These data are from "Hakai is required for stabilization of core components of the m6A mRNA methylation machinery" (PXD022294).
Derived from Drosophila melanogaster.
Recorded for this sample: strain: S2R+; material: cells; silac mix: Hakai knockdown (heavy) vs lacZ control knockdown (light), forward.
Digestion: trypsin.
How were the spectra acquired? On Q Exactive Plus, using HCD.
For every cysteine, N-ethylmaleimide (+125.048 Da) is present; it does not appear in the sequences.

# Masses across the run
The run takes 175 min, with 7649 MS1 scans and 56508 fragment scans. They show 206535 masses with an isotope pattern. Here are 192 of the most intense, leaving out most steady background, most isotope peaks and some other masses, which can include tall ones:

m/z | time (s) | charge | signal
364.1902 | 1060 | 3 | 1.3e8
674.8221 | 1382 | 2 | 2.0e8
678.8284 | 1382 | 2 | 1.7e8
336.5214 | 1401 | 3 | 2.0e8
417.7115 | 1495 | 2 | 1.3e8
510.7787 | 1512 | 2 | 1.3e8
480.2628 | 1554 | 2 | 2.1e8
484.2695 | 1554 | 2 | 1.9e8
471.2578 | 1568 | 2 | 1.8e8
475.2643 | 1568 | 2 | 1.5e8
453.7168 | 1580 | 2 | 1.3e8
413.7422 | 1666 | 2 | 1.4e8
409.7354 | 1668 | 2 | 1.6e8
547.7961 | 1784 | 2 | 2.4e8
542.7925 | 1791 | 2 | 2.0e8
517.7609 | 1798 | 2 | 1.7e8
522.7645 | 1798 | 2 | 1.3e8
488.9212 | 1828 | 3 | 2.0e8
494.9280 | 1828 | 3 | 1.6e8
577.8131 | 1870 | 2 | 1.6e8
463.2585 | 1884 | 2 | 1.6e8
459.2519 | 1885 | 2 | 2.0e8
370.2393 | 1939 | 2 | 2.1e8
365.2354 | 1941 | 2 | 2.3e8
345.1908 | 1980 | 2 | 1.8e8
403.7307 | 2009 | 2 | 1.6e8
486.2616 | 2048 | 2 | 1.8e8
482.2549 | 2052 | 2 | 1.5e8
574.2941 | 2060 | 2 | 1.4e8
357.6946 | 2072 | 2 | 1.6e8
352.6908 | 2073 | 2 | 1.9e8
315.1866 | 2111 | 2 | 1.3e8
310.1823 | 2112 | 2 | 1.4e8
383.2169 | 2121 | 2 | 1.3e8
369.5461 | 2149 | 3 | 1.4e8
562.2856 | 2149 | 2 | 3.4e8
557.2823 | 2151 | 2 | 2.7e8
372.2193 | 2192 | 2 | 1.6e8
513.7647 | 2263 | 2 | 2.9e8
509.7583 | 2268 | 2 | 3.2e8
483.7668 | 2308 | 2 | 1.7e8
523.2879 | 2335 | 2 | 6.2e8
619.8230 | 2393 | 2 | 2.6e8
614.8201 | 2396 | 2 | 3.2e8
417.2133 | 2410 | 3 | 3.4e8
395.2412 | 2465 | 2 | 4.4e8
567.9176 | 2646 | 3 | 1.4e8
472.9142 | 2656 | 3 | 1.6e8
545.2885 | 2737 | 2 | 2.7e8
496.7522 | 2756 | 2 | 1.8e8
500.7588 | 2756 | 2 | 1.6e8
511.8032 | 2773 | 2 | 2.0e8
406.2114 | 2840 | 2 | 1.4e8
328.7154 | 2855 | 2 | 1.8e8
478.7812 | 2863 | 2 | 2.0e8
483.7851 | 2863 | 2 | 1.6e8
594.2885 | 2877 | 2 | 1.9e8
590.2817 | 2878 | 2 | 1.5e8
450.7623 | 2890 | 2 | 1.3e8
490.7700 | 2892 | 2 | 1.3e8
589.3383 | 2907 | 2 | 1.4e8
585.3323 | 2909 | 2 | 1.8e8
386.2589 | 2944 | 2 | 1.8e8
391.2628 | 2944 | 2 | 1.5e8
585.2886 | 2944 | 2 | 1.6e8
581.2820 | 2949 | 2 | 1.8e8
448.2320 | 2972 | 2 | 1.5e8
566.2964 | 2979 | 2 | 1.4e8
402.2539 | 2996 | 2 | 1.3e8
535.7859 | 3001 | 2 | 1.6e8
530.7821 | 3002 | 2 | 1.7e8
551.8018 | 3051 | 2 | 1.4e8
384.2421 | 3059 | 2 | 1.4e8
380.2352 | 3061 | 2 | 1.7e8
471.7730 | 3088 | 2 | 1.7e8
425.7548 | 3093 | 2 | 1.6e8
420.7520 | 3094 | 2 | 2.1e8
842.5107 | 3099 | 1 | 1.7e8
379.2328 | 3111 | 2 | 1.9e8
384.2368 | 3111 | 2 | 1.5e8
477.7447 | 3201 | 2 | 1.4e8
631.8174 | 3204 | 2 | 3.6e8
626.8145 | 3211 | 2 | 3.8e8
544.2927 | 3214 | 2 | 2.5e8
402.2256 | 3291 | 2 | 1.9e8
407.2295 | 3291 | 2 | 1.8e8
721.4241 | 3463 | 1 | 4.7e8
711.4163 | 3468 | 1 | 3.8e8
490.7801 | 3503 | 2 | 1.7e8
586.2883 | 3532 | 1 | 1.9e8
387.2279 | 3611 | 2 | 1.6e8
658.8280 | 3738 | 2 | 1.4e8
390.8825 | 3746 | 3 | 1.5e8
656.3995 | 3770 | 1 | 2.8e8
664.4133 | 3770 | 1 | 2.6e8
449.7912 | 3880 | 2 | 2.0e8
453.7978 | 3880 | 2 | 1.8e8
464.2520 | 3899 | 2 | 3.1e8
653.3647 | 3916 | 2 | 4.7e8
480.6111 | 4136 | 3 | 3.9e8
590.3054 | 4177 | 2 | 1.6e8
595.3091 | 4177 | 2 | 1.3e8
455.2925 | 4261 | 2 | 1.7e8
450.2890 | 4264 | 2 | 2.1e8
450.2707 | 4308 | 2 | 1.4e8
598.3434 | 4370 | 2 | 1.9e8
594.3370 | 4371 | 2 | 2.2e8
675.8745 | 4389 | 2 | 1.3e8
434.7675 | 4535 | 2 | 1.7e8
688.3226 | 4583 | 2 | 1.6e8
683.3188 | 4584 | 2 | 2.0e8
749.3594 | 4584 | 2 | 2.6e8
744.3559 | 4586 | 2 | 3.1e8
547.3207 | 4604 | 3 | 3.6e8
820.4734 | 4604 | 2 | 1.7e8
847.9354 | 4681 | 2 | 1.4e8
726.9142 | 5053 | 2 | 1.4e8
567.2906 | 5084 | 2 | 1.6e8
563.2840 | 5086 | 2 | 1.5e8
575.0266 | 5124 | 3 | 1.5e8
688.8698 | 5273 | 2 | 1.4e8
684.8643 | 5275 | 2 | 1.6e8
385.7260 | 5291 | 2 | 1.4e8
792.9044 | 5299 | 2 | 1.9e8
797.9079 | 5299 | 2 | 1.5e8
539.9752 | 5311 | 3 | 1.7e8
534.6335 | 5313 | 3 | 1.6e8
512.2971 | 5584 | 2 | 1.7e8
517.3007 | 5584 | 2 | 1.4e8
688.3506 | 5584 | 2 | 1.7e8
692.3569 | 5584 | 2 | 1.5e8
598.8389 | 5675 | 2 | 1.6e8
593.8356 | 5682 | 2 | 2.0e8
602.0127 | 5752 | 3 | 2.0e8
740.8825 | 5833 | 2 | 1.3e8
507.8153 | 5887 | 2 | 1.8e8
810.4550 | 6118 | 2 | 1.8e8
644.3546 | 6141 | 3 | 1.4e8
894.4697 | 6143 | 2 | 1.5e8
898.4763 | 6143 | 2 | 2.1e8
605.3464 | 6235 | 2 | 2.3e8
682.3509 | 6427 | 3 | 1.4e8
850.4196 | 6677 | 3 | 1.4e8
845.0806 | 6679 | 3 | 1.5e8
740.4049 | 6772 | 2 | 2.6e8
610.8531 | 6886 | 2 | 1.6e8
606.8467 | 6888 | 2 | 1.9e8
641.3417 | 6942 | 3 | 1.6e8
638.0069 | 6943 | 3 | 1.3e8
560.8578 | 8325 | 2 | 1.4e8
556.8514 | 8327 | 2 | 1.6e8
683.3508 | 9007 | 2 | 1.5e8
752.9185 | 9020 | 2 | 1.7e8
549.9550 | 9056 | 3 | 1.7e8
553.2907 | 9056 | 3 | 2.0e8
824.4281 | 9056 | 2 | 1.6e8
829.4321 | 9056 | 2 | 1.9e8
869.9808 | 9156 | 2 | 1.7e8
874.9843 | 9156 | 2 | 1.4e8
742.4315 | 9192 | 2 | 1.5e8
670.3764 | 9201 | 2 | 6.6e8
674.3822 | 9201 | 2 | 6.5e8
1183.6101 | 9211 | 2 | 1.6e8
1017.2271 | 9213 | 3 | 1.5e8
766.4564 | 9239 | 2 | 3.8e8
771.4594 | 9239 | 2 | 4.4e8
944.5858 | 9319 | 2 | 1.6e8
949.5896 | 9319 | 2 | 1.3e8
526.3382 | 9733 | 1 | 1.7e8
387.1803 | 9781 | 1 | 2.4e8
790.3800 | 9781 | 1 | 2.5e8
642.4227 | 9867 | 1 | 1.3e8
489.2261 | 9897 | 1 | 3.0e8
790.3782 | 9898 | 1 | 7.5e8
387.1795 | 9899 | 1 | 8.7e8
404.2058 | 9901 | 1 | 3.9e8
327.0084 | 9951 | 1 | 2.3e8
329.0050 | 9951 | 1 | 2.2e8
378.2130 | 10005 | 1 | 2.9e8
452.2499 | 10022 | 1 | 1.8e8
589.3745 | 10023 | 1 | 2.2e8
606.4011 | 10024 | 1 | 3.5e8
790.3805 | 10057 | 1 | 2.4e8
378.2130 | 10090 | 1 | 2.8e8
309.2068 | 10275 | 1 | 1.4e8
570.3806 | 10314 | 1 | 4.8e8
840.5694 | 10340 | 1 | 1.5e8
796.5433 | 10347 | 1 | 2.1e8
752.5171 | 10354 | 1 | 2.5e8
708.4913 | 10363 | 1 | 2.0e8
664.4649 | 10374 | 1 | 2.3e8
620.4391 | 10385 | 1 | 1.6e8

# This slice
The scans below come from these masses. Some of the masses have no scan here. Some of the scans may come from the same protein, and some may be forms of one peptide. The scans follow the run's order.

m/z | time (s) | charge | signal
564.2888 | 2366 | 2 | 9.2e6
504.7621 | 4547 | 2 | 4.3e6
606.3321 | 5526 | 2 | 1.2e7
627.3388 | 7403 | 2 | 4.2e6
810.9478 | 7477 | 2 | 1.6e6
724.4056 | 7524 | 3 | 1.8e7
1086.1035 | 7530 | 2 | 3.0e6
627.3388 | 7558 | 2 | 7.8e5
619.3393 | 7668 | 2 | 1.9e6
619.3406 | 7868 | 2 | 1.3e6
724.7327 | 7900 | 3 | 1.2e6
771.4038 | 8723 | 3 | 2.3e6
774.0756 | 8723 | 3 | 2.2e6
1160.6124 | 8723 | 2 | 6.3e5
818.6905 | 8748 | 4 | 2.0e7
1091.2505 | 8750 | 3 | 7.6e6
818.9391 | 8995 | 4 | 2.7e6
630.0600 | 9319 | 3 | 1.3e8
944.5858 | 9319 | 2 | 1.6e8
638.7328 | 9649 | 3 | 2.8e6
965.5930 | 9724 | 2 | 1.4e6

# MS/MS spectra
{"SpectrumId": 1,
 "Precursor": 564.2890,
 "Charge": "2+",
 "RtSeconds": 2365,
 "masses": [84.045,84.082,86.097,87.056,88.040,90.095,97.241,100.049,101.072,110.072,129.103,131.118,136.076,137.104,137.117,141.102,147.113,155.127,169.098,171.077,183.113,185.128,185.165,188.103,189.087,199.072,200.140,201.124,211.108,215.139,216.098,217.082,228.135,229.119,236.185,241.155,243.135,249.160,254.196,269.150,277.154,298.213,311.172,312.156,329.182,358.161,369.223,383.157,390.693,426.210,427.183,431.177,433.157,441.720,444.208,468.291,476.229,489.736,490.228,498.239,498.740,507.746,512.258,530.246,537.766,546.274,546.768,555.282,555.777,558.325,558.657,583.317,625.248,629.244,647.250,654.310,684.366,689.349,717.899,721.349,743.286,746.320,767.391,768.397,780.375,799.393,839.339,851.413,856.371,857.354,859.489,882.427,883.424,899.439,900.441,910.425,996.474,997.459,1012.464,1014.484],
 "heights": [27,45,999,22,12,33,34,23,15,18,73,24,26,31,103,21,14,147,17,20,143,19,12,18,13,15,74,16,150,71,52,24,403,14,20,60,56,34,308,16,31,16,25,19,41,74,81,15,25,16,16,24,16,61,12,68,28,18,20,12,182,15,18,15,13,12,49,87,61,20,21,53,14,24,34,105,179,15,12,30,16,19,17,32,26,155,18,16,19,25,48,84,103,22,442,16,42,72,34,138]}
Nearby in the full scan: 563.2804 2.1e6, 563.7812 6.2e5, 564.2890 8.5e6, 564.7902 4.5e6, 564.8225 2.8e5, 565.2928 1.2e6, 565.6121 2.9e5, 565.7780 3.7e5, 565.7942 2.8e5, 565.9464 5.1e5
Assignment: LNTDTDVDVK(+8)
ID confidence: 99%
Protein: Serine/threonine-protein phosphatase PP2A 65 kDa regulatory subunit (Pp2A-29B, P36179)
Annotated peaks: y1 = 155.127; y2 = 254.196; y3 = 369.223; y4 = 468.291; y5 = 583.317; y6 = 684.366; y7 = 799.393; y8 = 900.441; y9 = 1014.484; y9++ = 507.746; b2 = 228.135; b3 = 329.182; b4 = 444.208; y1-H2O = 137.117; y2-H2O = 236.185; y8-H2O = 882.427; y8-H2O++ = 441.720; y9-H2O = 996.474; y9-NH3 = 997.459; y9-H2O++ = 498.740; b2-NH3 = 211.108; b3-H2O = 311.172; b3-NH3 = 312.156; b4-NH3 = 427.183; b8-H2O = 856.371; b8-NH3 = 857.354; a2 = 200.140; precursor-H2O++ = 555.282; precursor-NH3++ = 555.777; int. NT-CO = 188.103; int. TD-CO = 189.087; int. TD-H2O = 199.072; int. NT = 216.098; int. TD = 217.082; int. DTDV = 431.177; int. TDTD = 433.157; imm(L/I) = 86.097; imm(N) = 87.056; imm(D) = 88.040

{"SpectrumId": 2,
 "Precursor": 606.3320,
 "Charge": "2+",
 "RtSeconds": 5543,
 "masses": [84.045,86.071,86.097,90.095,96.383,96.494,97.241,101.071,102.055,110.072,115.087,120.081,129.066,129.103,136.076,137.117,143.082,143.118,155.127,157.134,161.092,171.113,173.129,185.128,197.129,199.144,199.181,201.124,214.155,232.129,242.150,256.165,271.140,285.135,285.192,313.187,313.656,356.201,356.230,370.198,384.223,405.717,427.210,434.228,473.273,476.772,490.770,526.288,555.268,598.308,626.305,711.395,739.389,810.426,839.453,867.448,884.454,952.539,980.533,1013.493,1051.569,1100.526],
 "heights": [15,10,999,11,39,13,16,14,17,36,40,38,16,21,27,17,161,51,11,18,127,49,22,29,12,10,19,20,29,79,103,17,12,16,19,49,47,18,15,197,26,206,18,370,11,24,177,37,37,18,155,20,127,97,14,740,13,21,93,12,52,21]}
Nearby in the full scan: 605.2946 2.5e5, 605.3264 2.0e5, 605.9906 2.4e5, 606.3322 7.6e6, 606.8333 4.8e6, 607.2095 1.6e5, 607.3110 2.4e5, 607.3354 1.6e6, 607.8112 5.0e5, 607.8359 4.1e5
Assignment: HFAAQAIAGIAAA
ID confidence: 99%
Protein: Serine/threonine-protein phosphatase PP2A 65 kDa regulatory subunit (Pp2A-29B, P36179)
Annotated peaks: y2 = 161.092; y3 = 232.129; y6 = 473.273; b2 = 285.135; b4 = 427.210; b5 = 555.268; b6 = 626.305; b6++ = 313.656; b7 = 739.389; b7++ = 370.198; b8 = 810.426; b8++ = 405.717; b9 = 867.448; b9++ = 434.228; b10 = 980.533; b10++ = 490.770; b11 = 1051.569; b11++ = 526.288; y2-H2O = 143.082; a6 = 598.308; a7 = 711.395; a9 = 839.453; a10 = 952.539; int. AG = 129.066; int. GI-CO = 143.118; int. AI-CO = 157.134; int. GI = 171.113; int. AI = 185.128; int. IAG = 242.150; int. AIA = 256.165; int. AAQ = 271.140; int. QAI = 313.187; int. AQAI = 384.223; imm(Q-NH3) = 84.045; imm(L/I) = 86.097; imm(Q) = 101.071; imm(H) = 110.072; imm(F) = 120.081

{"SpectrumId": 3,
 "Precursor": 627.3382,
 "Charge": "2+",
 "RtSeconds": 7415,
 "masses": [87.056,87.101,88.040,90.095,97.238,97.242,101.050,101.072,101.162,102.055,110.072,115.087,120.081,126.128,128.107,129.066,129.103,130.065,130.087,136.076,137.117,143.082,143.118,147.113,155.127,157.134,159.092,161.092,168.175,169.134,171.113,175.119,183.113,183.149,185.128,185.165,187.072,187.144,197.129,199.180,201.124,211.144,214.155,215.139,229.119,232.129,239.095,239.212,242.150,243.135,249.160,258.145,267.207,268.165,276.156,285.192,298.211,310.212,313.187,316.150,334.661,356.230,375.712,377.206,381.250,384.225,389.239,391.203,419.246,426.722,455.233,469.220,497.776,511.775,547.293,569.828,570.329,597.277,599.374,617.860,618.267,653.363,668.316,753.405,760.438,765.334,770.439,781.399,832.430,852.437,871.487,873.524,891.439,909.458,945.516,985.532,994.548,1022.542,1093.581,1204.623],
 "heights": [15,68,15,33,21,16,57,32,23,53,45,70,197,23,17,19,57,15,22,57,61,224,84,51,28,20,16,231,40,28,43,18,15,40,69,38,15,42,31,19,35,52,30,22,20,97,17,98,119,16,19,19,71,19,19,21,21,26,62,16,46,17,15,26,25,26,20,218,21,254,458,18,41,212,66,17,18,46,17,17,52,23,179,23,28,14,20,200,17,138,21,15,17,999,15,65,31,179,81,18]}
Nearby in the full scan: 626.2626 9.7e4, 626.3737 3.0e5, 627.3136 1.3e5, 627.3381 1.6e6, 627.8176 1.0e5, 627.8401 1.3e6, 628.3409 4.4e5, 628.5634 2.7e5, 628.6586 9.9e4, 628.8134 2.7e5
Assignment: (ac)-HFAAQAIAGIAAA
ID confidence: 40%
Could also be: something unlisted [60%]
Protein: Serine/threonine-protein phosphatase PP2A 65 kDa regulatory subunit (Pp2A-29B, P36179), if the peptide is right
Annotated peaks: y2 = 161.092; y3 = 232.129; b4 = 469.220; b5 = 597.277; b6 = 668.316; b6++ = 334.661; b7 = 781.399; b7++ = 391.203; b8 = 852.437; b8++ = 426.722; b9 = 909.458; b9++ = 455.233; b10 = 1022.542; b10++ = 511.775; b11 = 1093.581; b11++ = 547.293; y2-H2O = 143.082; a7 = 753.405; a10 = 994.548; int. AG = 129.066; int. GI-CO = 143.118; int. AI-CO = 157.134; int. GI = 171.113; int. AI = 185.128; int. IAG = 242.150; int. QAI = 313.187; int. AQAI = 384.225; imm(Q) = 101.072; imm(H) = 110.072; imm(F) = 120.081

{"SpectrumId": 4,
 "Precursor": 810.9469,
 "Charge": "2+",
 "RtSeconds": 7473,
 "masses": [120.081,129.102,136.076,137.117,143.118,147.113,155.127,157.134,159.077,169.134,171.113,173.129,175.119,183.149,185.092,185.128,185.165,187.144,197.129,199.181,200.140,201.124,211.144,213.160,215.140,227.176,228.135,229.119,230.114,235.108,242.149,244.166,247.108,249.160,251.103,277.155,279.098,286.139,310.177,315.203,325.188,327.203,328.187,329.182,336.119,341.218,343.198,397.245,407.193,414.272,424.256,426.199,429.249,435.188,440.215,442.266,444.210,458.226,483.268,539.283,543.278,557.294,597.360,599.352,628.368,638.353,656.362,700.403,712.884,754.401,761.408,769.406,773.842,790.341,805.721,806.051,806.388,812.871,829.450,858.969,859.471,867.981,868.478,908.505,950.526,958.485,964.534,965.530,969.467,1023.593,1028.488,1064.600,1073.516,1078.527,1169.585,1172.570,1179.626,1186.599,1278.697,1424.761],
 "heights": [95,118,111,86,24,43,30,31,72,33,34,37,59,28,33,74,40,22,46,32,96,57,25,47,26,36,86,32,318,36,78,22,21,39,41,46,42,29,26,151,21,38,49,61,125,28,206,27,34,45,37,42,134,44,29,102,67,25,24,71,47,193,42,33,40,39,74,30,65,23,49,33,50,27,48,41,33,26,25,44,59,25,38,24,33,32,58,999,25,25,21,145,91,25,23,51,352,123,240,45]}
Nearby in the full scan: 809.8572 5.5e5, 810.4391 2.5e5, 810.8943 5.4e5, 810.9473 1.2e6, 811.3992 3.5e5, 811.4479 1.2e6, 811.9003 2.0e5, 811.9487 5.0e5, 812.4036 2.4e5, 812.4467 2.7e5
Assignment: TGAIVDVPVGDELLGR(+10)
ID confidence: 99%
Protein: ATP synthase subunit alpha, mitochondrial (blw, P35381)
Annotated peaks: y1 = 185.128; y2 = 242.149; y5 = 597.360; y7 = 769.406; y8 = 868.478; y9 = 965.530; y9++ = 483.268; y10 = 1064.600; y11 = 1179.626; y12 = 1278.697; b2 = 159.077; b3 = 230.114; b4 = 343.198; b5 = 442.266; b6 = 557.294; b7 = 656.362; b4-H2O = 325.188; b5-H2O = 424.256; b6-H2O = 539.283; b7-H2O = 638.353; a4 = 315.203; a5 = 414.272; a7 = 628.368; int. LG-CO = 143.118; int. VP-CO = 169.134; int. LG = 171.113; int. IV-CO = 185.165; int. VP = 197.129; int. LL-CO = 199.181; int. IV = 213.160; int. LL = 227.176; int. IVD = 328.187; int. GAIV = 341.218

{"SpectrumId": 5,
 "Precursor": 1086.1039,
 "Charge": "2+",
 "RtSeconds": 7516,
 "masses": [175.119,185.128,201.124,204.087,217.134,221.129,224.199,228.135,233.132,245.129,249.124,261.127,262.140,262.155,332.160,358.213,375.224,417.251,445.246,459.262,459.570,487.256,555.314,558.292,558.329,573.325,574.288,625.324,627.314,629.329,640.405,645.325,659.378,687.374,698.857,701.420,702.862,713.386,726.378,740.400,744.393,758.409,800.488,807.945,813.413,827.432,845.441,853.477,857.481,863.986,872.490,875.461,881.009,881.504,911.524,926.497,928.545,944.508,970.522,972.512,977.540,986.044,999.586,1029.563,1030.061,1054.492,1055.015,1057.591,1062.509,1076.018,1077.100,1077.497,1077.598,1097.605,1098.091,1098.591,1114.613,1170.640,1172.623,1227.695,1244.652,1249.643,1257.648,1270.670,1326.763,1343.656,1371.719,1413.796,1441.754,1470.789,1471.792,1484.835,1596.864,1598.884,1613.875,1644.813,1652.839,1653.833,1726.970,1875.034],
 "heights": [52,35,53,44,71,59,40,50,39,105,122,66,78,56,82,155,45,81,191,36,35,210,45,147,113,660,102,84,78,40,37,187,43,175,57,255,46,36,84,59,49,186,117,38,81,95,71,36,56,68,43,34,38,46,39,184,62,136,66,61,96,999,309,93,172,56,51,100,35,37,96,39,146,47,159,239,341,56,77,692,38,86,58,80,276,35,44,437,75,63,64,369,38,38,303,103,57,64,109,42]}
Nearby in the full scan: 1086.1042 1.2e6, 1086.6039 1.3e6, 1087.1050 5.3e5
Assignment: ISPFLEASVIDAQVKPTLDK
ID confidence: 99%
Protein: Serine/threonine-protein phosphatase PP2A 65 kDa regulatory subunit (Pp2A-29B, P36179)
Annotated peaks: y2 = 262.140; y3 = 375.224; y5 = 573.325; y6 = 701.420; y7 = 800.488; y8 = 928.545; y9 = 999.586; y10 = 1114.613; y11 = 1227.695; y12 = 1326.763; y13 = 1413.796; y14 = 1484.835; y15 = 1613.875; y16 = 1726.970; y16++ = 863.986; y18++ = 986.044; y19++ = 1029.563; b2 = 201.124; b4 = 445.246; b5 = 558.329; b6 = 687.374; b7 = 758.409; b8 = 845.441; b9 = 944.508; b10 = 1057.591; b11 = 1172.623; b13 = 1371.719; b14 = 1470.789; b15 = 1598.884; y5-H2O = 555.314; y8-NH3 = 911.524; y15-NH3 = 1596.864; y18-NH3++ = 977.540; b7-H2O = 740.400; b8-H2O = 827.432; b9-H2O = 926.497; a4 = 417.251; a6 = 659.378; precursor-H2O++ = 1077.100; precursor-NH3++ = 1077.598; int. PF-CO = 217.134; int. QV = 228.135; int. PF = 245.129; int. SPF = 332.160; int. PFL = 358.213; int. PFLE = 487.256; int. PFLEA = 558.292; int. PFLEAS = 645.325; y19++ isotope = 1030.061; b14 isotope = 1471.792

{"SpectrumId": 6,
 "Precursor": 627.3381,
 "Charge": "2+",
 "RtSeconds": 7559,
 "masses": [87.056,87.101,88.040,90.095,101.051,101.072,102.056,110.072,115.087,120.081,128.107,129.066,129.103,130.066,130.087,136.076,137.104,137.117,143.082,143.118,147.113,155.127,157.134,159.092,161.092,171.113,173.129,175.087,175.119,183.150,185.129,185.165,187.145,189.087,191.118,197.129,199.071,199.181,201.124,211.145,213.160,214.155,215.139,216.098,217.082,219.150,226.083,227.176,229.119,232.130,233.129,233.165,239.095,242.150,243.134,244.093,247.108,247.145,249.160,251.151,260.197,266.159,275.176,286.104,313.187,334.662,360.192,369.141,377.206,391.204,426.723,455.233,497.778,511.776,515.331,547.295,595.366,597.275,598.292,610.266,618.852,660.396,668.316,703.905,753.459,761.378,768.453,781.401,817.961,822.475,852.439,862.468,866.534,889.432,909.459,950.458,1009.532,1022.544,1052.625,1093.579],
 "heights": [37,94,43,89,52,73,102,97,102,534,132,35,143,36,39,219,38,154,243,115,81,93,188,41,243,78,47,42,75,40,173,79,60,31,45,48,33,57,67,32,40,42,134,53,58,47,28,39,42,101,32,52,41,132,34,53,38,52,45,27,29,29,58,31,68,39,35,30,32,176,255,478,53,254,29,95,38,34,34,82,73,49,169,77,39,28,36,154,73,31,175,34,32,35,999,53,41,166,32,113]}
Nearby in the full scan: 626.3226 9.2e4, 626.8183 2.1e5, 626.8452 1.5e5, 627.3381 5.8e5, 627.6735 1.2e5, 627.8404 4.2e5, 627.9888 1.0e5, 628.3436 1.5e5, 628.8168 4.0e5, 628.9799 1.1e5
Assignment: (ac)-HFAAQAIAGIAAA
ID confidence: 35%
Could also be: something unlisted [65%]
Protein: Serine/threonine-protein phosphatase PP2A 65 kDa regulatory subunit (Pp2A-29B, P36179), if the peptide is right
Annotated peaks: y2 = 161.092; y3 = 232.130; b5 = 597.275; b6 = 668.316; b6++ = 334.662; b7 = 781.401; b7++ = 391.204; b8 = 852.439; b8++ = 426.723; b9 = 909.459; b9++ = 455.233; b10 = 1022.544; b10++ = 511.776; b11 = 1093.579; b11++ = 547.295; y2-H2O = 143.082; int. AG = 129.066; int. GI-CO = 143.118; int. AI-CO = 157.134; int. GI = 171.113; int. AI = 185.129; int. IAG = 242.150; int. QAI = 313.187; imm(Q) = 101.072; imm(H) = 110.072; imm(F) = 120.081

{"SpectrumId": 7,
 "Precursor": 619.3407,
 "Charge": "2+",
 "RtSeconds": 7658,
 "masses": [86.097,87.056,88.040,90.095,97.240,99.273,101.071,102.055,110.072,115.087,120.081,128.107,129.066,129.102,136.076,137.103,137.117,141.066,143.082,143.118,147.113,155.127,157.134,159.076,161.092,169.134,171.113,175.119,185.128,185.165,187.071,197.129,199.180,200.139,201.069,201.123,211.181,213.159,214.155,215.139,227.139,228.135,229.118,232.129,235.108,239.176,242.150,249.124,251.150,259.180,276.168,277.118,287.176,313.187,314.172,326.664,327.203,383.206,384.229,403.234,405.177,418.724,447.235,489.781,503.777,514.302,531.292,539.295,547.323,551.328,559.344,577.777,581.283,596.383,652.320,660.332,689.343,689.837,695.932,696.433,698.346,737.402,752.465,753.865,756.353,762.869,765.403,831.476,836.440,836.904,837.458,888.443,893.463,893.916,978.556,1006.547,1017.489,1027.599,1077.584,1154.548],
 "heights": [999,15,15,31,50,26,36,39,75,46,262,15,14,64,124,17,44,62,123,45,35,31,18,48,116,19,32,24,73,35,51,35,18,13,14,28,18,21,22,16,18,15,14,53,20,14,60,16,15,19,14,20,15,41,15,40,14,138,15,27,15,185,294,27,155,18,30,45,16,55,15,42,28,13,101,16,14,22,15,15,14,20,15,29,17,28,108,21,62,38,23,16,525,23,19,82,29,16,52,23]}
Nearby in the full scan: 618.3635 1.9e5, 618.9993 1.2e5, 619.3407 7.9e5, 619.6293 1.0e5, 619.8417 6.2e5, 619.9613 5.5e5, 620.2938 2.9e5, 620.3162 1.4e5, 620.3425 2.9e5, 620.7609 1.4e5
Assignment: (+26)-HFAAQAIAGIAAA
ID confidence: 40%
Could also be: something unlisted [60%]
Protein: Serine/threonine-protein phosphatase PP2A 65 kDa regulatory subunit (Pp2A-29B, P36179), if the peptide is right
Annotated peaks: y2 = 161.092; y3 = 232.129; b5 = 581.283; b6 = 652.320; b6++ = 326.664; b7 = 765.403; b7++ = 383.206; b8 = 836.440; b8++ = 418.724; b9 = 893.463; b9++ = 447.235; b10 = 1006.547; b10++ = 503.777; b11 = 1077.584; b11++ = 539.295; y2-H2O = 143.082; y4-H2O = 327.203; a10 = 978.556; int. AG = 129.066; int. GI-CO = 143.118; int. AI-CO = 157.134; int. GI = 171.113; int. AI = 185.128; int. IAG = 242.150; int. QAI = 313.187; imm(L/I) = 86.097; imm(Q) = 101.071; imm(H) = 110.072; imm(F) = 120.081

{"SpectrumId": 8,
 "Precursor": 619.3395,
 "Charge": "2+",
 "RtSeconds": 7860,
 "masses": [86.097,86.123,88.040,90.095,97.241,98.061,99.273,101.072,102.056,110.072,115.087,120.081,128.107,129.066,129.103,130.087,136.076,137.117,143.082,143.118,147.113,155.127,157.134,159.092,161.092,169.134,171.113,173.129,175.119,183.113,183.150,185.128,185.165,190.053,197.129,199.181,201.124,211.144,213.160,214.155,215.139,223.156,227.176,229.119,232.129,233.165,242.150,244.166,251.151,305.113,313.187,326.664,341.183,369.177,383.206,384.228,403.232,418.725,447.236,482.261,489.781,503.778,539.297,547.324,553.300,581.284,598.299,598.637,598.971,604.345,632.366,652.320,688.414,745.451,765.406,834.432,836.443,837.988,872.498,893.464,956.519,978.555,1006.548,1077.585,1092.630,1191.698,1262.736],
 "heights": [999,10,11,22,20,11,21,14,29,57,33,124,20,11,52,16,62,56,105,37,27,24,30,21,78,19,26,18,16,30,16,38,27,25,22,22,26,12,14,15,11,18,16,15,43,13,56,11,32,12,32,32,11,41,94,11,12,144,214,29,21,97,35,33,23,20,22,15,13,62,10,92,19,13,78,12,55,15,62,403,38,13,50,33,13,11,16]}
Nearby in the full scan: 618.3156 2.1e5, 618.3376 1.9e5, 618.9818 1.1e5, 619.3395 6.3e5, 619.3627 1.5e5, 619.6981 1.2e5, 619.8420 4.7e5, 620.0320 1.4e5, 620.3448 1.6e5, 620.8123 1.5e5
Assignment: (+26)-HFAAQAIAGIAAA
ID confidence: 40%
Could also be: something unlisted [60%]
Protein: Serine/threonine-protein phosphatase PP2A 65 kDa regulatory subunit (Pp2A-29B, P36179), if the peptide is right
Annotated peaks: y2 = 161.092; y3 = 232.129; b5 = 581.284; b6 = 652.320; b6++ = 326.664; b7 = 765.406; b7++ = 383.206; b8 = 836.443; b8++ = 418.725; b9 = 893.464; b9++ = 447.236; b10 = 1006.548; b10++ = 503.778; b11 = 1077.585; b11++ = 539.297; y2-H2O = 143.082; a10 = 978.555; int. AG = 129.066; int. GI-CO = 143.118; int. AI-CO = 157.134; int. GI = 171.113; int. AI = 185.128; int. IAG = 242.150; int. QAI = 313.187; imm(L/I) = 86.097; imm(Q) = 101.072; imm(H) = 110.072; imm(F) = 120.081

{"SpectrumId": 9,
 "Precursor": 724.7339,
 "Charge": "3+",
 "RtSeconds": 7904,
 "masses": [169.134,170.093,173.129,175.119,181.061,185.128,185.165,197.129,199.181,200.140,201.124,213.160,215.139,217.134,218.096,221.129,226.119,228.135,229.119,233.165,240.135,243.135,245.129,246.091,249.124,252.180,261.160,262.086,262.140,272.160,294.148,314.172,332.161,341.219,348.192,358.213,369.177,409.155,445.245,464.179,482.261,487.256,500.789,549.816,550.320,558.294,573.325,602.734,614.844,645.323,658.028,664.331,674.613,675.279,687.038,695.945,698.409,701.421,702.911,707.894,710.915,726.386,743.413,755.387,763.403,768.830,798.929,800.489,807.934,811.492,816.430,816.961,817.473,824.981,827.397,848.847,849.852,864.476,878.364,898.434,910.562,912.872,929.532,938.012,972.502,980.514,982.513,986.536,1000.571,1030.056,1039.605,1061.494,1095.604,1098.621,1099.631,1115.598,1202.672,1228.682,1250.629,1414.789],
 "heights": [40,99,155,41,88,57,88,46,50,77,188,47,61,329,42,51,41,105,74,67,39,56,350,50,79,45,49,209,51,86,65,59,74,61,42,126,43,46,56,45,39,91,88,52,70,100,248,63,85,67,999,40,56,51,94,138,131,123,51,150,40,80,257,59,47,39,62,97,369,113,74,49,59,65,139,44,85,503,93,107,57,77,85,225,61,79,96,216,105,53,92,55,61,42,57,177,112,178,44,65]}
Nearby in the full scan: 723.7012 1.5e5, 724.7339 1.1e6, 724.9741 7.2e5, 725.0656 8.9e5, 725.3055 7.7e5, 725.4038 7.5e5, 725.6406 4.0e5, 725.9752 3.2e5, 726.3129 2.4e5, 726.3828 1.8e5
Relative to scan 5, this peptide measures about 0.99 Da heavier. Shared peaks include scan 5's b2, b4, y2, y5, y6 and y7. Shifted by that mass: that scan's y8 to 929.532, y9 to 1000.571, y10 to 1115.598, y11 to 1228.682, y13 to 1414.789.
Assignment: ISPFLEASVIDAQ(deam)VKPTLDK
ID confidence: 99%
Protein: Serine/threonine-protein phosphatase PP2A 65 kDa regulatory subunit (Pp2A-29B, P36179)
Annotated peaks: y2 = 262.140; y5 = 573.325; y6 = 701.421; y7 = 800.489; y8 = 929.532; y9 = 1000.571; y9++ = 500.789; y10 = 1115.598; y11 = 1228.682; y11++ = 614.844; y13 = 1414.789; y13++ = 707.894; y14++ = 743.413; y15++ = 807.934; y16++ = 864.476; y17++ = 938.012; y18++ = 986.536; y18+++ = 658.028; y19++ = 1030.056; y19+++ = 687.038; b2 = 201.124; b4 = 445.245; y15-H2O++ = 798.929; a2 = 173.129; int. LEA = 314.172; int. SPF = 332.161; int. PFL = 358.213; int. PFLE = 487.256; int. PFLEA = 558.294; int. PFLEAS = 645.323

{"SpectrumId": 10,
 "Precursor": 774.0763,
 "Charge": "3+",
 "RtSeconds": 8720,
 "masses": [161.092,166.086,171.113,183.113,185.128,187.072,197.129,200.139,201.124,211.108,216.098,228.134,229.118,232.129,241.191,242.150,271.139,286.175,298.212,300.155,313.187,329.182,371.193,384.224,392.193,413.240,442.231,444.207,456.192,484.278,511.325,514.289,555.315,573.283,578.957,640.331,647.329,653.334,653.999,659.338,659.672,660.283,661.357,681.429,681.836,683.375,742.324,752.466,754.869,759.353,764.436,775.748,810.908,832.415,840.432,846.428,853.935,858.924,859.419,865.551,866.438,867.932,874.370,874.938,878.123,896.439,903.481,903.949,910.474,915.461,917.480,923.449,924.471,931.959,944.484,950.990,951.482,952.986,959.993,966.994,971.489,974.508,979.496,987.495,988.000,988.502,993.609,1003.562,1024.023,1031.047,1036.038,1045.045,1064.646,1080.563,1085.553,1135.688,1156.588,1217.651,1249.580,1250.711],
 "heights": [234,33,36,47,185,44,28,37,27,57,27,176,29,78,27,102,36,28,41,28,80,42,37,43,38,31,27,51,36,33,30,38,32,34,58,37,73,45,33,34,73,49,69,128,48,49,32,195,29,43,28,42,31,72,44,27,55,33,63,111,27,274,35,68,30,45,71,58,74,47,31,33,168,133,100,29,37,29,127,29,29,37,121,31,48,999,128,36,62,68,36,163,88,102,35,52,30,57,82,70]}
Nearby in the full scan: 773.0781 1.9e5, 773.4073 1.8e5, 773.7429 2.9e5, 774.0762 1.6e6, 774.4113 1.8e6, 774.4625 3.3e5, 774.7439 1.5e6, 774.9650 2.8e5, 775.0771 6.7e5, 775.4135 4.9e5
Relative to scan 1, the neutral mass is about 1192.64 Da heavier. The peaks in common include that scan's b2, b3 and b4.
Assignment: LNTDTDVDVK(+8)HFAAQAIAGIAAA
ID confidence: 99%
Protein: Serine/threonine-protein phosphatase PP2A 65 kDa regulatory subunit (Pp2A-29B, P36179)
Annotated peaks: y2 = 161.092; y3 = 232.129; b2 = 228.134; b3 = 329.182; b4 = 444.207; b6 = 660.283; b7 = 759.353; b15++ = 832.415; b16++ = 867.932; b17++ = 924.471; b18++ = 959.993; b19++ = 988.502; b20++ = 1045.045; b21++ = 1080.563; y20-NH3++ = 988.000; b2-NH3 = 211.108; b7-NH3 = 742.324; b16-H2O++ = 858.924; b16-NH3++ = 859.419; b17-H2O++ = 915.461; b18-H2O++ = 950.990; b18-NH3++ = 951.482; b19-H2O++ = 979.496; b20-H2O++ = 1036.038; a2 = 200.139; int. GI = 171.113; int. AI = 185.128; int. NT = 216.098; int. IAG = 242.150; int. AAQ = 271.139; int. QAI = 313.187; int. AQAI = 384.224

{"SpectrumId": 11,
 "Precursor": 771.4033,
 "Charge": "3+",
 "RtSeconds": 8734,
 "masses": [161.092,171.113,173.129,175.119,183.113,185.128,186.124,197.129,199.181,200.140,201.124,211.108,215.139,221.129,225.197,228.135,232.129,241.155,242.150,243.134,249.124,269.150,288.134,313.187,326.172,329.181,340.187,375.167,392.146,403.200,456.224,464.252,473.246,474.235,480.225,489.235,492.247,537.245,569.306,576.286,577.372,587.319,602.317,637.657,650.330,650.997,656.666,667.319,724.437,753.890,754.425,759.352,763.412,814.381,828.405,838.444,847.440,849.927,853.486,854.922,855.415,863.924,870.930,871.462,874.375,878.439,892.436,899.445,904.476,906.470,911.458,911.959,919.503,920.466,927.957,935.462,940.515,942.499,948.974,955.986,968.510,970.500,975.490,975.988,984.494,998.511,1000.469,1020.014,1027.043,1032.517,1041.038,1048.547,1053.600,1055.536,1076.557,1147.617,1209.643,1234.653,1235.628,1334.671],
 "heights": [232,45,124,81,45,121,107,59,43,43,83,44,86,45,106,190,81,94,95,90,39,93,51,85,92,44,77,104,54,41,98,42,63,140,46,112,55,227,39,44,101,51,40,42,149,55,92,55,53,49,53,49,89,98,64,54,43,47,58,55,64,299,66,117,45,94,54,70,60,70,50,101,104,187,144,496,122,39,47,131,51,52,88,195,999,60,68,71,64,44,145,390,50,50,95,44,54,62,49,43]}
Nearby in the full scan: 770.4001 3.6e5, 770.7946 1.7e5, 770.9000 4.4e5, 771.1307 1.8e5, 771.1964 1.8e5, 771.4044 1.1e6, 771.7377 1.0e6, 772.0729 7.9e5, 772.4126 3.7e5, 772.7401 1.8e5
Relative to scan 10, the neutral mass is about 8.02 Da lighter. The peaks in common include that scan's b2, b3, b7, y2 and y3. Shifted by that mass, divided by the ion's charge: scan 10's b15++ to 828.405, b16++ to 863.924, b17++ to 920.466, b18++ to 955.986, b19++ to 984.494.
Assignment: LNTDTDVDVKHFAAQAIAGIAAA
ID confidence: 99%
Protein: Serine/threonine-protein phosphatase PP2A 65 kDa regulatory subunit (Pp2A-29B, P36179)
Annotated peaks: y2 = 161.092; y3 = 232.129; b2 = 228.135; b3 = 329.181; b7 = 759.352; b8 = 874.375; b15++ = 828.405; b16++ = 863.924; b17++ = 920.466; b18++ = 955.986; b19++ = 984.494; b20++ = 1041.038; b21++ = 1076.557; b2-NH3 = 211.108; b16-H2O++ = 854.922; b16-NH3++ = 855.415; b17-H2O++ = 911.458; b17-NH3++ = 911.959; b19-H2O++ = 975.490; b19-NH3++ = 975.988; b20-NH3++ = 1032.517; a2 = 200.140; int. IAG = 242.150; int. QAI = 313.187
Apparently also in the isolation window: ASFSVLGDILGSAM(ox)R/2 at m/z 770.39, with y1 = 175.119; y4 = 480.225; b5 = 492.247; y5 = 537.245; y6 = 650.330; y7 = 763.412; y8 = 878.439; y9 = 935.462; y10 = 1048.547; y11 = 1147.617; y12 = 1234.653

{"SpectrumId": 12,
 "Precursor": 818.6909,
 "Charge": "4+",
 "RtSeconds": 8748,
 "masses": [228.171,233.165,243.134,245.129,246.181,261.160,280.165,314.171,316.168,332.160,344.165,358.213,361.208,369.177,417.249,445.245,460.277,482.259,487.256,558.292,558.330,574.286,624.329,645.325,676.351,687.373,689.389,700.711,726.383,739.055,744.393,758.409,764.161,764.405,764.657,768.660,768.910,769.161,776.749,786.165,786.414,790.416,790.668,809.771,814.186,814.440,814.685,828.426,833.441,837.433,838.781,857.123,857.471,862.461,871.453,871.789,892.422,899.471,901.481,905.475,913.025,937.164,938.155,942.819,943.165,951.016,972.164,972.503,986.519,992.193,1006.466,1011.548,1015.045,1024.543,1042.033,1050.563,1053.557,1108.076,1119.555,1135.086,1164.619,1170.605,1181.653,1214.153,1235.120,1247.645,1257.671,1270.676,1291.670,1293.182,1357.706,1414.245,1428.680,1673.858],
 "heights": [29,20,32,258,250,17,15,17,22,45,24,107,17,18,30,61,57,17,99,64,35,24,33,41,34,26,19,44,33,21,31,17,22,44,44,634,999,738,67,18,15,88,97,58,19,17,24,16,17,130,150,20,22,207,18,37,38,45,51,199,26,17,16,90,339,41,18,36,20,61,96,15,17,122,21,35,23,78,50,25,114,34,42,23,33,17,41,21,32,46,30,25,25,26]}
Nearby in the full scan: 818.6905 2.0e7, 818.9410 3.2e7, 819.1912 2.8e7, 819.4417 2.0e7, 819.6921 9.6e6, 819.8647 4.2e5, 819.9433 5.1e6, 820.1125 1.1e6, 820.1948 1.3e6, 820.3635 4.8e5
Relative to scan 5, this peptide measures about 1100.54 Da heavier. Recurring here: scan 5's b4, b5, b6 and b7. Shifted by that mass, divided by the ion's charge: that scan's y5 to 1673.858 (y15 here), y16++ to 1414.245 (y26++ here).
Assignment: ISPFLEASVIDAQVKPTLDKLNTDTDVDVK
ID confidence: 99%
Protein: Serine/threonine-protein phosphatase PP2A 65 kDa regulatory subunit (Pp2A-29B, P36179)
Annotated peaks: y2 = 246.181; y3 = 361.208; y4 = 460.277; y6 = 676.351; y8 = 892.422; y9 = 1006.466; y10 = 1119.555; y11 = 1247.645; y11++ = 624.329; y15 = 1673.858; y15++ = 837.433; y16++ = 901.481; y17++ = 951.016; y18++ = 1015.045; y19++ = 1050.563; y19+++ = 700.711; y20++ = 1108.076; y20+++ = 739.055; y21++ = 1164.619; y21+++ = 776.749; y22++ = 1214.153; y22+++ = 809.771; y23++ = 1257.671; y23+++ = 838.781; y24++ = 1293.182; y24+++ = 862.461; y25++ = 1357.706; y25+++ = 905.475; y26++ = 1414.245; y26+++ = 943.165; y27+++ = 992.193; y27++++ = 744.393; y28+++ = 1024.543; y28++++ = 768.660; y29+++ = 1053.557; y29++++ = 790.416; b4 = 445.245; b5 = 558.330; b6 = 687.373; b7 = 758.409; b26+++ = 938.155; y2-H2O = 228.171; y15-H2O++ = 828.426; b3-H2O = 280.165; b22-H2O++ = 1181.653; a4 = 417.249; precursor-H2O++++ = 814.186; precursor-NH3++++ = 814.440; int. FL-CO = 233.165; int. LE = 243.134; int. PF = 245.129; int. FL = 261.160; int. LEA = 314.171; int. SPF = 332.160; int. PFL = 358.213; int. PFLE = 487.256; int. PFLEA = 558.292; int. PFLEAS = 645.325; y28++++ isotope = 768.910; y28++++ 2nd isotope = 769.161; y29++++ isotope = 790.668; precursor-NH3++++ isotope = 814.685

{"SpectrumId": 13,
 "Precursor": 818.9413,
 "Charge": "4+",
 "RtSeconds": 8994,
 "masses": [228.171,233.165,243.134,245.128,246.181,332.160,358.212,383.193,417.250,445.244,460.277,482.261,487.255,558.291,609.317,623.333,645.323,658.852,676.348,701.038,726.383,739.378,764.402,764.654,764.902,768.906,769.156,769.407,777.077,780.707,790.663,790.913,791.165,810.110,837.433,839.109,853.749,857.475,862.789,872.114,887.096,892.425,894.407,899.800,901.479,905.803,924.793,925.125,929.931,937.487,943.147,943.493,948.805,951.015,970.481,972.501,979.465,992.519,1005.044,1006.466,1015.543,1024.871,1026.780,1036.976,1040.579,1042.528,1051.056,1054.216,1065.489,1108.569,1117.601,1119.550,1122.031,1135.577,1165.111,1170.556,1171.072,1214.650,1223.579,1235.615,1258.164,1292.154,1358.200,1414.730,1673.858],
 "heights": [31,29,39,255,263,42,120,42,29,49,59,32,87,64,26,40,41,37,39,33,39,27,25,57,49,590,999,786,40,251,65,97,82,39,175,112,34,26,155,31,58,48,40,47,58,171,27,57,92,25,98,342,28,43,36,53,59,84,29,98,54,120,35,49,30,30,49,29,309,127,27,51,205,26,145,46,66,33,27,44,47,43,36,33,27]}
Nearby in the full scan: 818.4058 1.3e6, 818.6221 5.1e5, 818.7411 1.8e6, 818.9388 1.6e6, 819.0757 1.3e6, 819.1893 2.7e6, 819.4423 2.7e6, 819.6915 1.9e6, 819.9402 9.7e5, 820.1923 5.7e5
Against scan 12, this peptide measures about 1.00 Da heavier. Shared peaks include that scan's y6, y8, y9, y10, y15, y15++, y16++ and y17++. Moved by the same mass, divided by the ion's charge: that scan's y18++ to 1015.543, y19++ to 1051.056, y19+++ to 701.038, y20++ to 1108.569, y20+++ to 739.378.
Assignment: ISPFLEASVIDAQ(deam)VKPTLDKLNTDTDVDVK
ID confidence: 90%
Protein: Serine/threonine-protein phosphatase PP2A 65 kDa regulatory subunit (Pp2A-29B, P36179)
Annotated peaks: y2 = 246.181; y4 = 460.277; y6 = 676.348; y8 = 892.425; y9 = 1006.466; y10 = 1119.550; y15 = 1673.858; y15++ = 837.433; y16++ = 901.479; y17++ = 951.015; y18++ = 1015.543; y19++ = 1051.056; y19+++ = 701.038; y20++ = 1108.569; y20+++ = 739.378; y21++ = 1165.111; y21+++ = 777.077; y22++ = 1214.650; y23++ = 1258.164; y23+++ = 839.109; y24+++ = 862.789; y25++ = 1358.200; y25+++ = 905.803; y26++ = 1414.730; y26+++ = 943.493; y27+++ = 992.519; y28+++ = 1024.871; y28++++ = 768.906; y29++++ = 790.663; b4 = 445.244; y2-H2O = 228.171; a4 = 417.250; int. SPF = 332.160; int. PFL = 358.212; int. PFLE = 487.255; int. PFLEA = 558.291; int. PFLEAS = 645.323; y28++++ isotope = 769.156; y28++++ 2nd isotope = 769.407; y29++++ isotope = 790.913; y29++++ 2nd isotope = 791.165

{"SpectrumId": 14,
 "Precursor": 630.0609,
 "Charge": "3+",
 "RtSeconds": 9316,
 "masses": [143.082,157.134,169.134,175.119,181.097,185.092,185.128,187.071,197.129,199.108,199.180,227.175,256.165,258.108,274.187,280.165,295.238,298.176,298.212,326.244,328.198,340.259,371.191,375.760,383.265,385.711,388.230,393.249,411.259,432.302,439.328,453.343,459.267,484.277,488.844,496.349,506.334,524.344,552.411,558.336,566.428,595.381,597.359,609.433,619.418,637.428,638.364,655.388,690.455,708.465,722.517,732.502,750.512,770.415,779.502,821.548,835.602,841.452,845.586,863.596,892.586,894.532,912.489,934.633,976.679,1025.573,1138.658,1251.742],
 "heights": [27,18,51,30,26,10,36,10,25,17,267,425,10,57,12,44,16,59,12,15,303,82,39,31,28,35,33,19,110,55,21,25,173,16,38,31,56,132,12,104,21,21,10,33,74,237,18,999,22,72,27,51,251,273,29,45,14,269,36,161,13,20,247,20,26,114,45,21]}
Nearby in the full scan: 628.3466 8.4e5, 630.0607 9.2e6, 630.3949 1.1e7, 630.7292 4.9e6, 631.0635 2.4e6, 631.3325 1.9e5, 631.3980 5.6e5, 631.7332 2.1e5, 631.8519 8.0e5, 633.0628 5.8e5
Assignment: LLLPTVLLLAADPVANVR
ID confidence: 99%
Protein: Serine/threonine-protein phosphatase PP2A 65 kDa regulatory subunit (Pp2A-29B, P36179)
Annotated peaks: y1 = 175.119; y2 = 274.187; y3 = 388.230; y4 = 459.267; y5 = 558.336; y6 = 655.388; y6++ = 328.198; y7 = 770.415; y7++ = 385.711; y8 = 841.452; y9 = 912.489; y10 = 1025.573; y11 = 1138.658; y12 = 1251.742; b2 = 227.175; b3 = 340.259; b6 = 637.428; b7 = 750.512; b8 = 863.596; b9 = 976.679; y6-NH3 = 638.364; b6-H2O = 619.418; b7-H2O = 732.502; b8-H2O = 845.586; a2 = 199.180; a6 = 609.433; a7 = 722.517; a8 = 835.602; int. AA = 143.082; int. LA-CO = 157.134; int. PV-CO = 169.134; int. PT-H2O = 181.097; int. LA = 185.128; int. AD = 187.071; int. PV = 197.129; int. PT = 199.108; int. LAA = 256.165; int. AAD = 258.108; int. PTV-H2O = 280.165; int. PTV = 298.176; int. LLA = 298.212; int. VLL = 326.244; int. LAAD = 371.191; int. LPTV = 411.259; int. VLLL = 439.328; int. PTVLL = 524.344

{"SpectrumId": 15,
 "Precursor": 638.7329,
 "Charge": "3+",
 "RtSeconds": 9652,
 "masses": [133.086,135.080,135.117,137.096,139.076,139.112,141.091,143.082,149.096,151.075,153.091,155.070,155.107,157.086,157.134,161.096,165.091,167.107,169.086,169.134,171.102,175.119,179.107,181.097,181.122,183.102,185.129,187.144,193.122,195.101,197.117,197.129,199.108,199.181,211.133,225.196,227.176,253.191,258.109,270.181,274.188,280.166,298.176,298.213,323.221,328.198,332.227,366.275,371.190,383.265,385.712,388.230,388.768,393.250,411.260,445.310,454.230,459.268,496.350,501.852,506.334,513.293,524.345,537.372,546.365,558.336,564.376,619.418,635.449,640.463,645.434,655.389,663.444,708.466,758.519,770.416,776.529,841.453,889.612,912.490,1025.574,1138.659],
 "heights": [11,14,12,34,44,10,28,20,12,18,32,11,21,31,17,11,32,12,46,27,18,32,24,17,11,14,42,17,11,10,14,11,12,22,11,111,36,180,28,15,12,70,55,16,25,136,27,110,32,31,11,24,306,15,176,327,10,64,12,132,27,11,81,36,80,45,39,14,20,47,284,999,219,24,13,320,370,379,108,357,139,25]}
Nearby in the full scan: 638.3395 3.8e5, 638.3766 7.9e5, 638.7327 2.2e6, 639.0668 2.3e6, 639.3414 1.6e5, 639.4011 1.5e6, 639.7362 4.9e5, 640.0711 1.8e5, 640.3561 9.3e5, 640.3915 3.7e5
Compared with scan 14, this peptide measures about 26.02 Da heavier. Shared peaks include scan 14's y6, y6++, y7, y7++, y8, y9, y10 and y11. Moved by the same mass: scan 14's b2 to 253.191, b3 to 366.275, b6 to 663.444, b7 to 776.529, b8 to 889.612.
Assignment: (+26)-LLLPTVLLLAADPVANVR
ID confidence: 75%
Could also be: something unlisted [25%]
Protein: Serine/threonine-protein phosphatase PP2A 65 kDa regulatory subunit (Pp2A-29B, P36179), if the peptide is right
Annotated peaks: y1 = 175.119; y2 = 274.188; y3 = 388.230; y4 = 459.268; y5 = 558.336; y6 = 655.389; y6++ = 328.198; y7 = 770.416; y7++ = 385.712; y8 = 841.453; y9 = 912.490; y10 = 1025.574; y10++ = 513.293; y11 = 1138.659; b2 = 253.191; b3 = 366.275; b5 = 564.376; b6 = 663.444; b7 = 776.529; b8 = 889.612; b5-H2O = 546.365; b6-H2O = 645.434; b7-H2O = 758.519; a2 = 225.196; a6 = 635.449; int. AA = 143.082; int. LA-CO = 157.134; int. PV-CO = 169.134; int. PT-H2O = 181.097; int. LA = 185.129; int. PV = 197.129; int. PT = 199.108; int. LL-CO = 199.181; int. LL = 227.176; int. AAD = 258.109; int. PTV-H2O = 280.166; int. PTV = 298.176; int. LLA = 298.213; int. LAAD = 371.190; int. LPTV = 411.260; int. PTVLL = 524.345

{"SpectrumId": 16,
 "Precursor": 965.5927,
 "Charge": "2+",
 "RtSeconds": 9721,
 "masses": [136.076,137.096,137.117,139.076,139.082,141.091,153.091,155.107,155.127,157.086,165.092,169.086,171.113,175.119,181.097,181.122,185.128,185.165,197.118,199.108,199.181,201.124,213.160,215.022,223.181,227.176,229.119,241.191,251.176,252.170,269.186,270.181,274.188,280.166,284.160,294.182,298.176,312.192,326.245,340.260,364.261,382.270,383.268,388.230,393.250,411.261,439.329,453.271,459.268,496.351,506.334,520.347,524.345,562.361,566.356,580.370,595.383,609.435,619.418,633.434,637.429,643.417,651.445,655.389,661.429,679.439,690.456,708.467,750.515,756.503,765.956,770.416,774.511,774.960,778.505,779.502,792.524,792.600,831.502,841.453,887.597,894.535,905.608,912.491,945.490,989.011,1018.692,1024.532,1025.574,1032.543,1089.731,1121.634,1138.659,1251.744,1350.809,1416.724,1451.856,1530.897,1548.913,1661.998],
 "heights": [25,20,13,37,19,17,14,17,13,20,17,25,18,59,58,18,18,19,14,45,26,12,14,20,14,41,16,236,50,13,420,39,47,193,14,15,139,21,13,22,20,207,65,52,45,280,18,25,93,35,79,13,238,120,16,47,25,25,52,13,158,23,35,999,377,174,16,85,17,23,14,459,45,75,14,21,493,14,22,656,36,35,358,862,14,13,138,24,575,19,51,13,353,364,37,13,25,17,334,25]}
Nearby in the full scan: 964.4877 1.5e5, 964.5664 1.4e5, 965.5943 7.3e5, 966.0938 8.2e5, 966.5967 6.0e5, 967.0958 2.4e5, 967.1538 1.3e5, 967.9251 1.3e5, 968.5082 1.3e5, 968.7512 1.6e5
Relative to scan 14, the neutral mass is about 42.01 Da heavier. Shared peaks include scan 14's y4, y6, y7, y8, y9, y10, y11 and y12. Shifted by that mass: that scan's b2 to 269.186, b3 to 382.270, b6 to 679.439, b7 to 792.524, b8 to 905.608.
Assignment: (ac)-LLLPTVLLLAADPVANVR
ID confidence: 60%
Could also be: something unlisted [40%]
Protein: Serine/threonine-protein phosphatase PP2A 65 kDa regulatory subunit (Pp2A-29B, P36179), if the peptide is right
Annotated peaks: y1 = 175.119; y2 = 274.188; y3 = 388.230; y4 = 459.268; y6 = 655.389; y7 = 770.416; y8 = 841.453; y9 = 912.491; y10 = 1025.574; y11 = 1138.659; y12 = 1251.744; y13 = 1350.809; y14 = 1451.856; y15 = 1548.913; y15++ = 774.960; y16 = 1661.998; y16++ = 831.502; b2 = 269.186; b3 = 382.270; b5 = 580.370; b6 = 679.439; b7 = 792.524; b8 = 905.608; b9 = 1018.692; b10 = 1089.731; y11-NH3 = 1121.634; y15-H2O = 1530.897; y15-H2O++ = 765.956; b2-H2O = 251.176; b3-H2O = 364.261; b5-H2O = 562.361; b6-H2O = 661.429; b7-H2O = 774.511; b8-H2O = 887.597; a2 = 241.191; a6 = 651.445; int. VA = 171.113; int. PT-H2O = 181.097; int. LA = 185.128; int. VL-CO = 185.165; int. PT = 199.108; int. LL-CO = 199.181; int. TV = 201.124; int. VL = 213.160; int. LL = 227.176; int. PTV-H2O = 280.166; int. LPT-H2O = 294.182; int. PTV = 298.176; int. LPT = 312.192; int. VLL = 326.245; int. LLL = 340.260; int. LPTV = 411.261; int. VLLL = 439.329; int. PTVLL = 524.345; int. PTVLLL = 637.429

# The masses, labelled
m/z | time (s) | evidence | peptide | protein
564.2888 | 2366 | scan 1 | LNTDTDVDVK(+8) | Pp2A-29B
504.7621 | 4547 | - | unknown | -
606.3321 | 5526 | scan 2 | HFAAQAIAGIAAA | Pp2A-29B
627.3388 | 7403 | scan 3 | (ac)-HFAAQAIAGIAAA (only a guess) | Pp2A-29B, if the peptide is right
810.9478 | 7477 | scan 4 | TGAIVDVPVGDELLGR(+10) | blw
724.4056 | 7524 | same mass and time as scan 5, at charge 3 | ISPFLEASVIDAQVKPTLDK | Pp2A-29B
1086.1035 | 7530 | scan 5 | ISPFLEASVIDAQVKPTLDK | Pp2A-29B
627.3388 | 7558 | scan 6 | (ac)-HFAAQAIAGIAAA (only a guess) | Pp2A-29B, if the peptide is right
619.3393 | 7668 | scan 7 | (+26)-HFAAQAIAGIAAA (only a guess) | Pp2A-29B, if the peptide is right
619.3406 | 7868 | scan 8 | (+26)-HFAAQAIAGIAAA (only a guess) | Pp2A-29B, if the peptide is right
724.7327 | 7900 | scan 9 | ISPFLEASVIDAQ(deam)VKPTLDK | Pp2A-29B
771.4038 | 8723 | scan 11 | LNTDTDVDVKHFAAQAIAGIAAA | Pp2A-29B
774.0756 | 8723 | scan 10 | LNTDTDVDVK(+8)HFAAQAIAGIAAA | Pp2A-29B
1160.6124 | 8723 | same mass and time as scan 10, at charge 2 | LNTDTDVDVK(+8)HFAAQAIAGIAAA | Pp2A-29B
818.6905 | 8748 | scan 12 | ISPFLEASVIDAQVKPTLDKLNTDTDVDVK | Pp2A-29B
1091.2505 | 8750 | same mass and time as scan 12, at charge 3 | ISPFLEASVIDAQVKPTLDKLNTDTDVDVK | Pp2A-29B
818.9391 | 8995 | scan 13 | ISPFLEASVIDAQ(deam)VKPTLDKLNTDTDVDVK | Pp2A-29B
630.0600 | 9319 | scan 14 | LLLPTVLLLAADPVANVR | Pp2A-29B
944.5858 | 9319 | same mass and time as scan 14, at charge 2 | LLLPTVLLLAADPVANVR | Pp2A-29B
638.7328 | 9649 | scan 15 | (+26)-LLLPTVLLLAADPVANVR (uncertain) | Pp2A-29B, if the peptide is right
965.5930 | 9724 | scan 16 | (ac)-LLLPTVLLLAADPVANVR (uncertain) | Pp2A-29B, if the peptide is right

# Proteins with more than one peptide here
- Scans 1, 2, 5, 9, 10, 11, 12, 13 and 14: 6 peptides of Serine/threonine-protein phosphatase PP2A 65 kDa regulatory subunit (Pp2A-29B, P36179). These scans cover residues 522-539 and 549-591 of its 591 residues. Scans 3, 6, 7, 8, 15 and 16 may belong here too.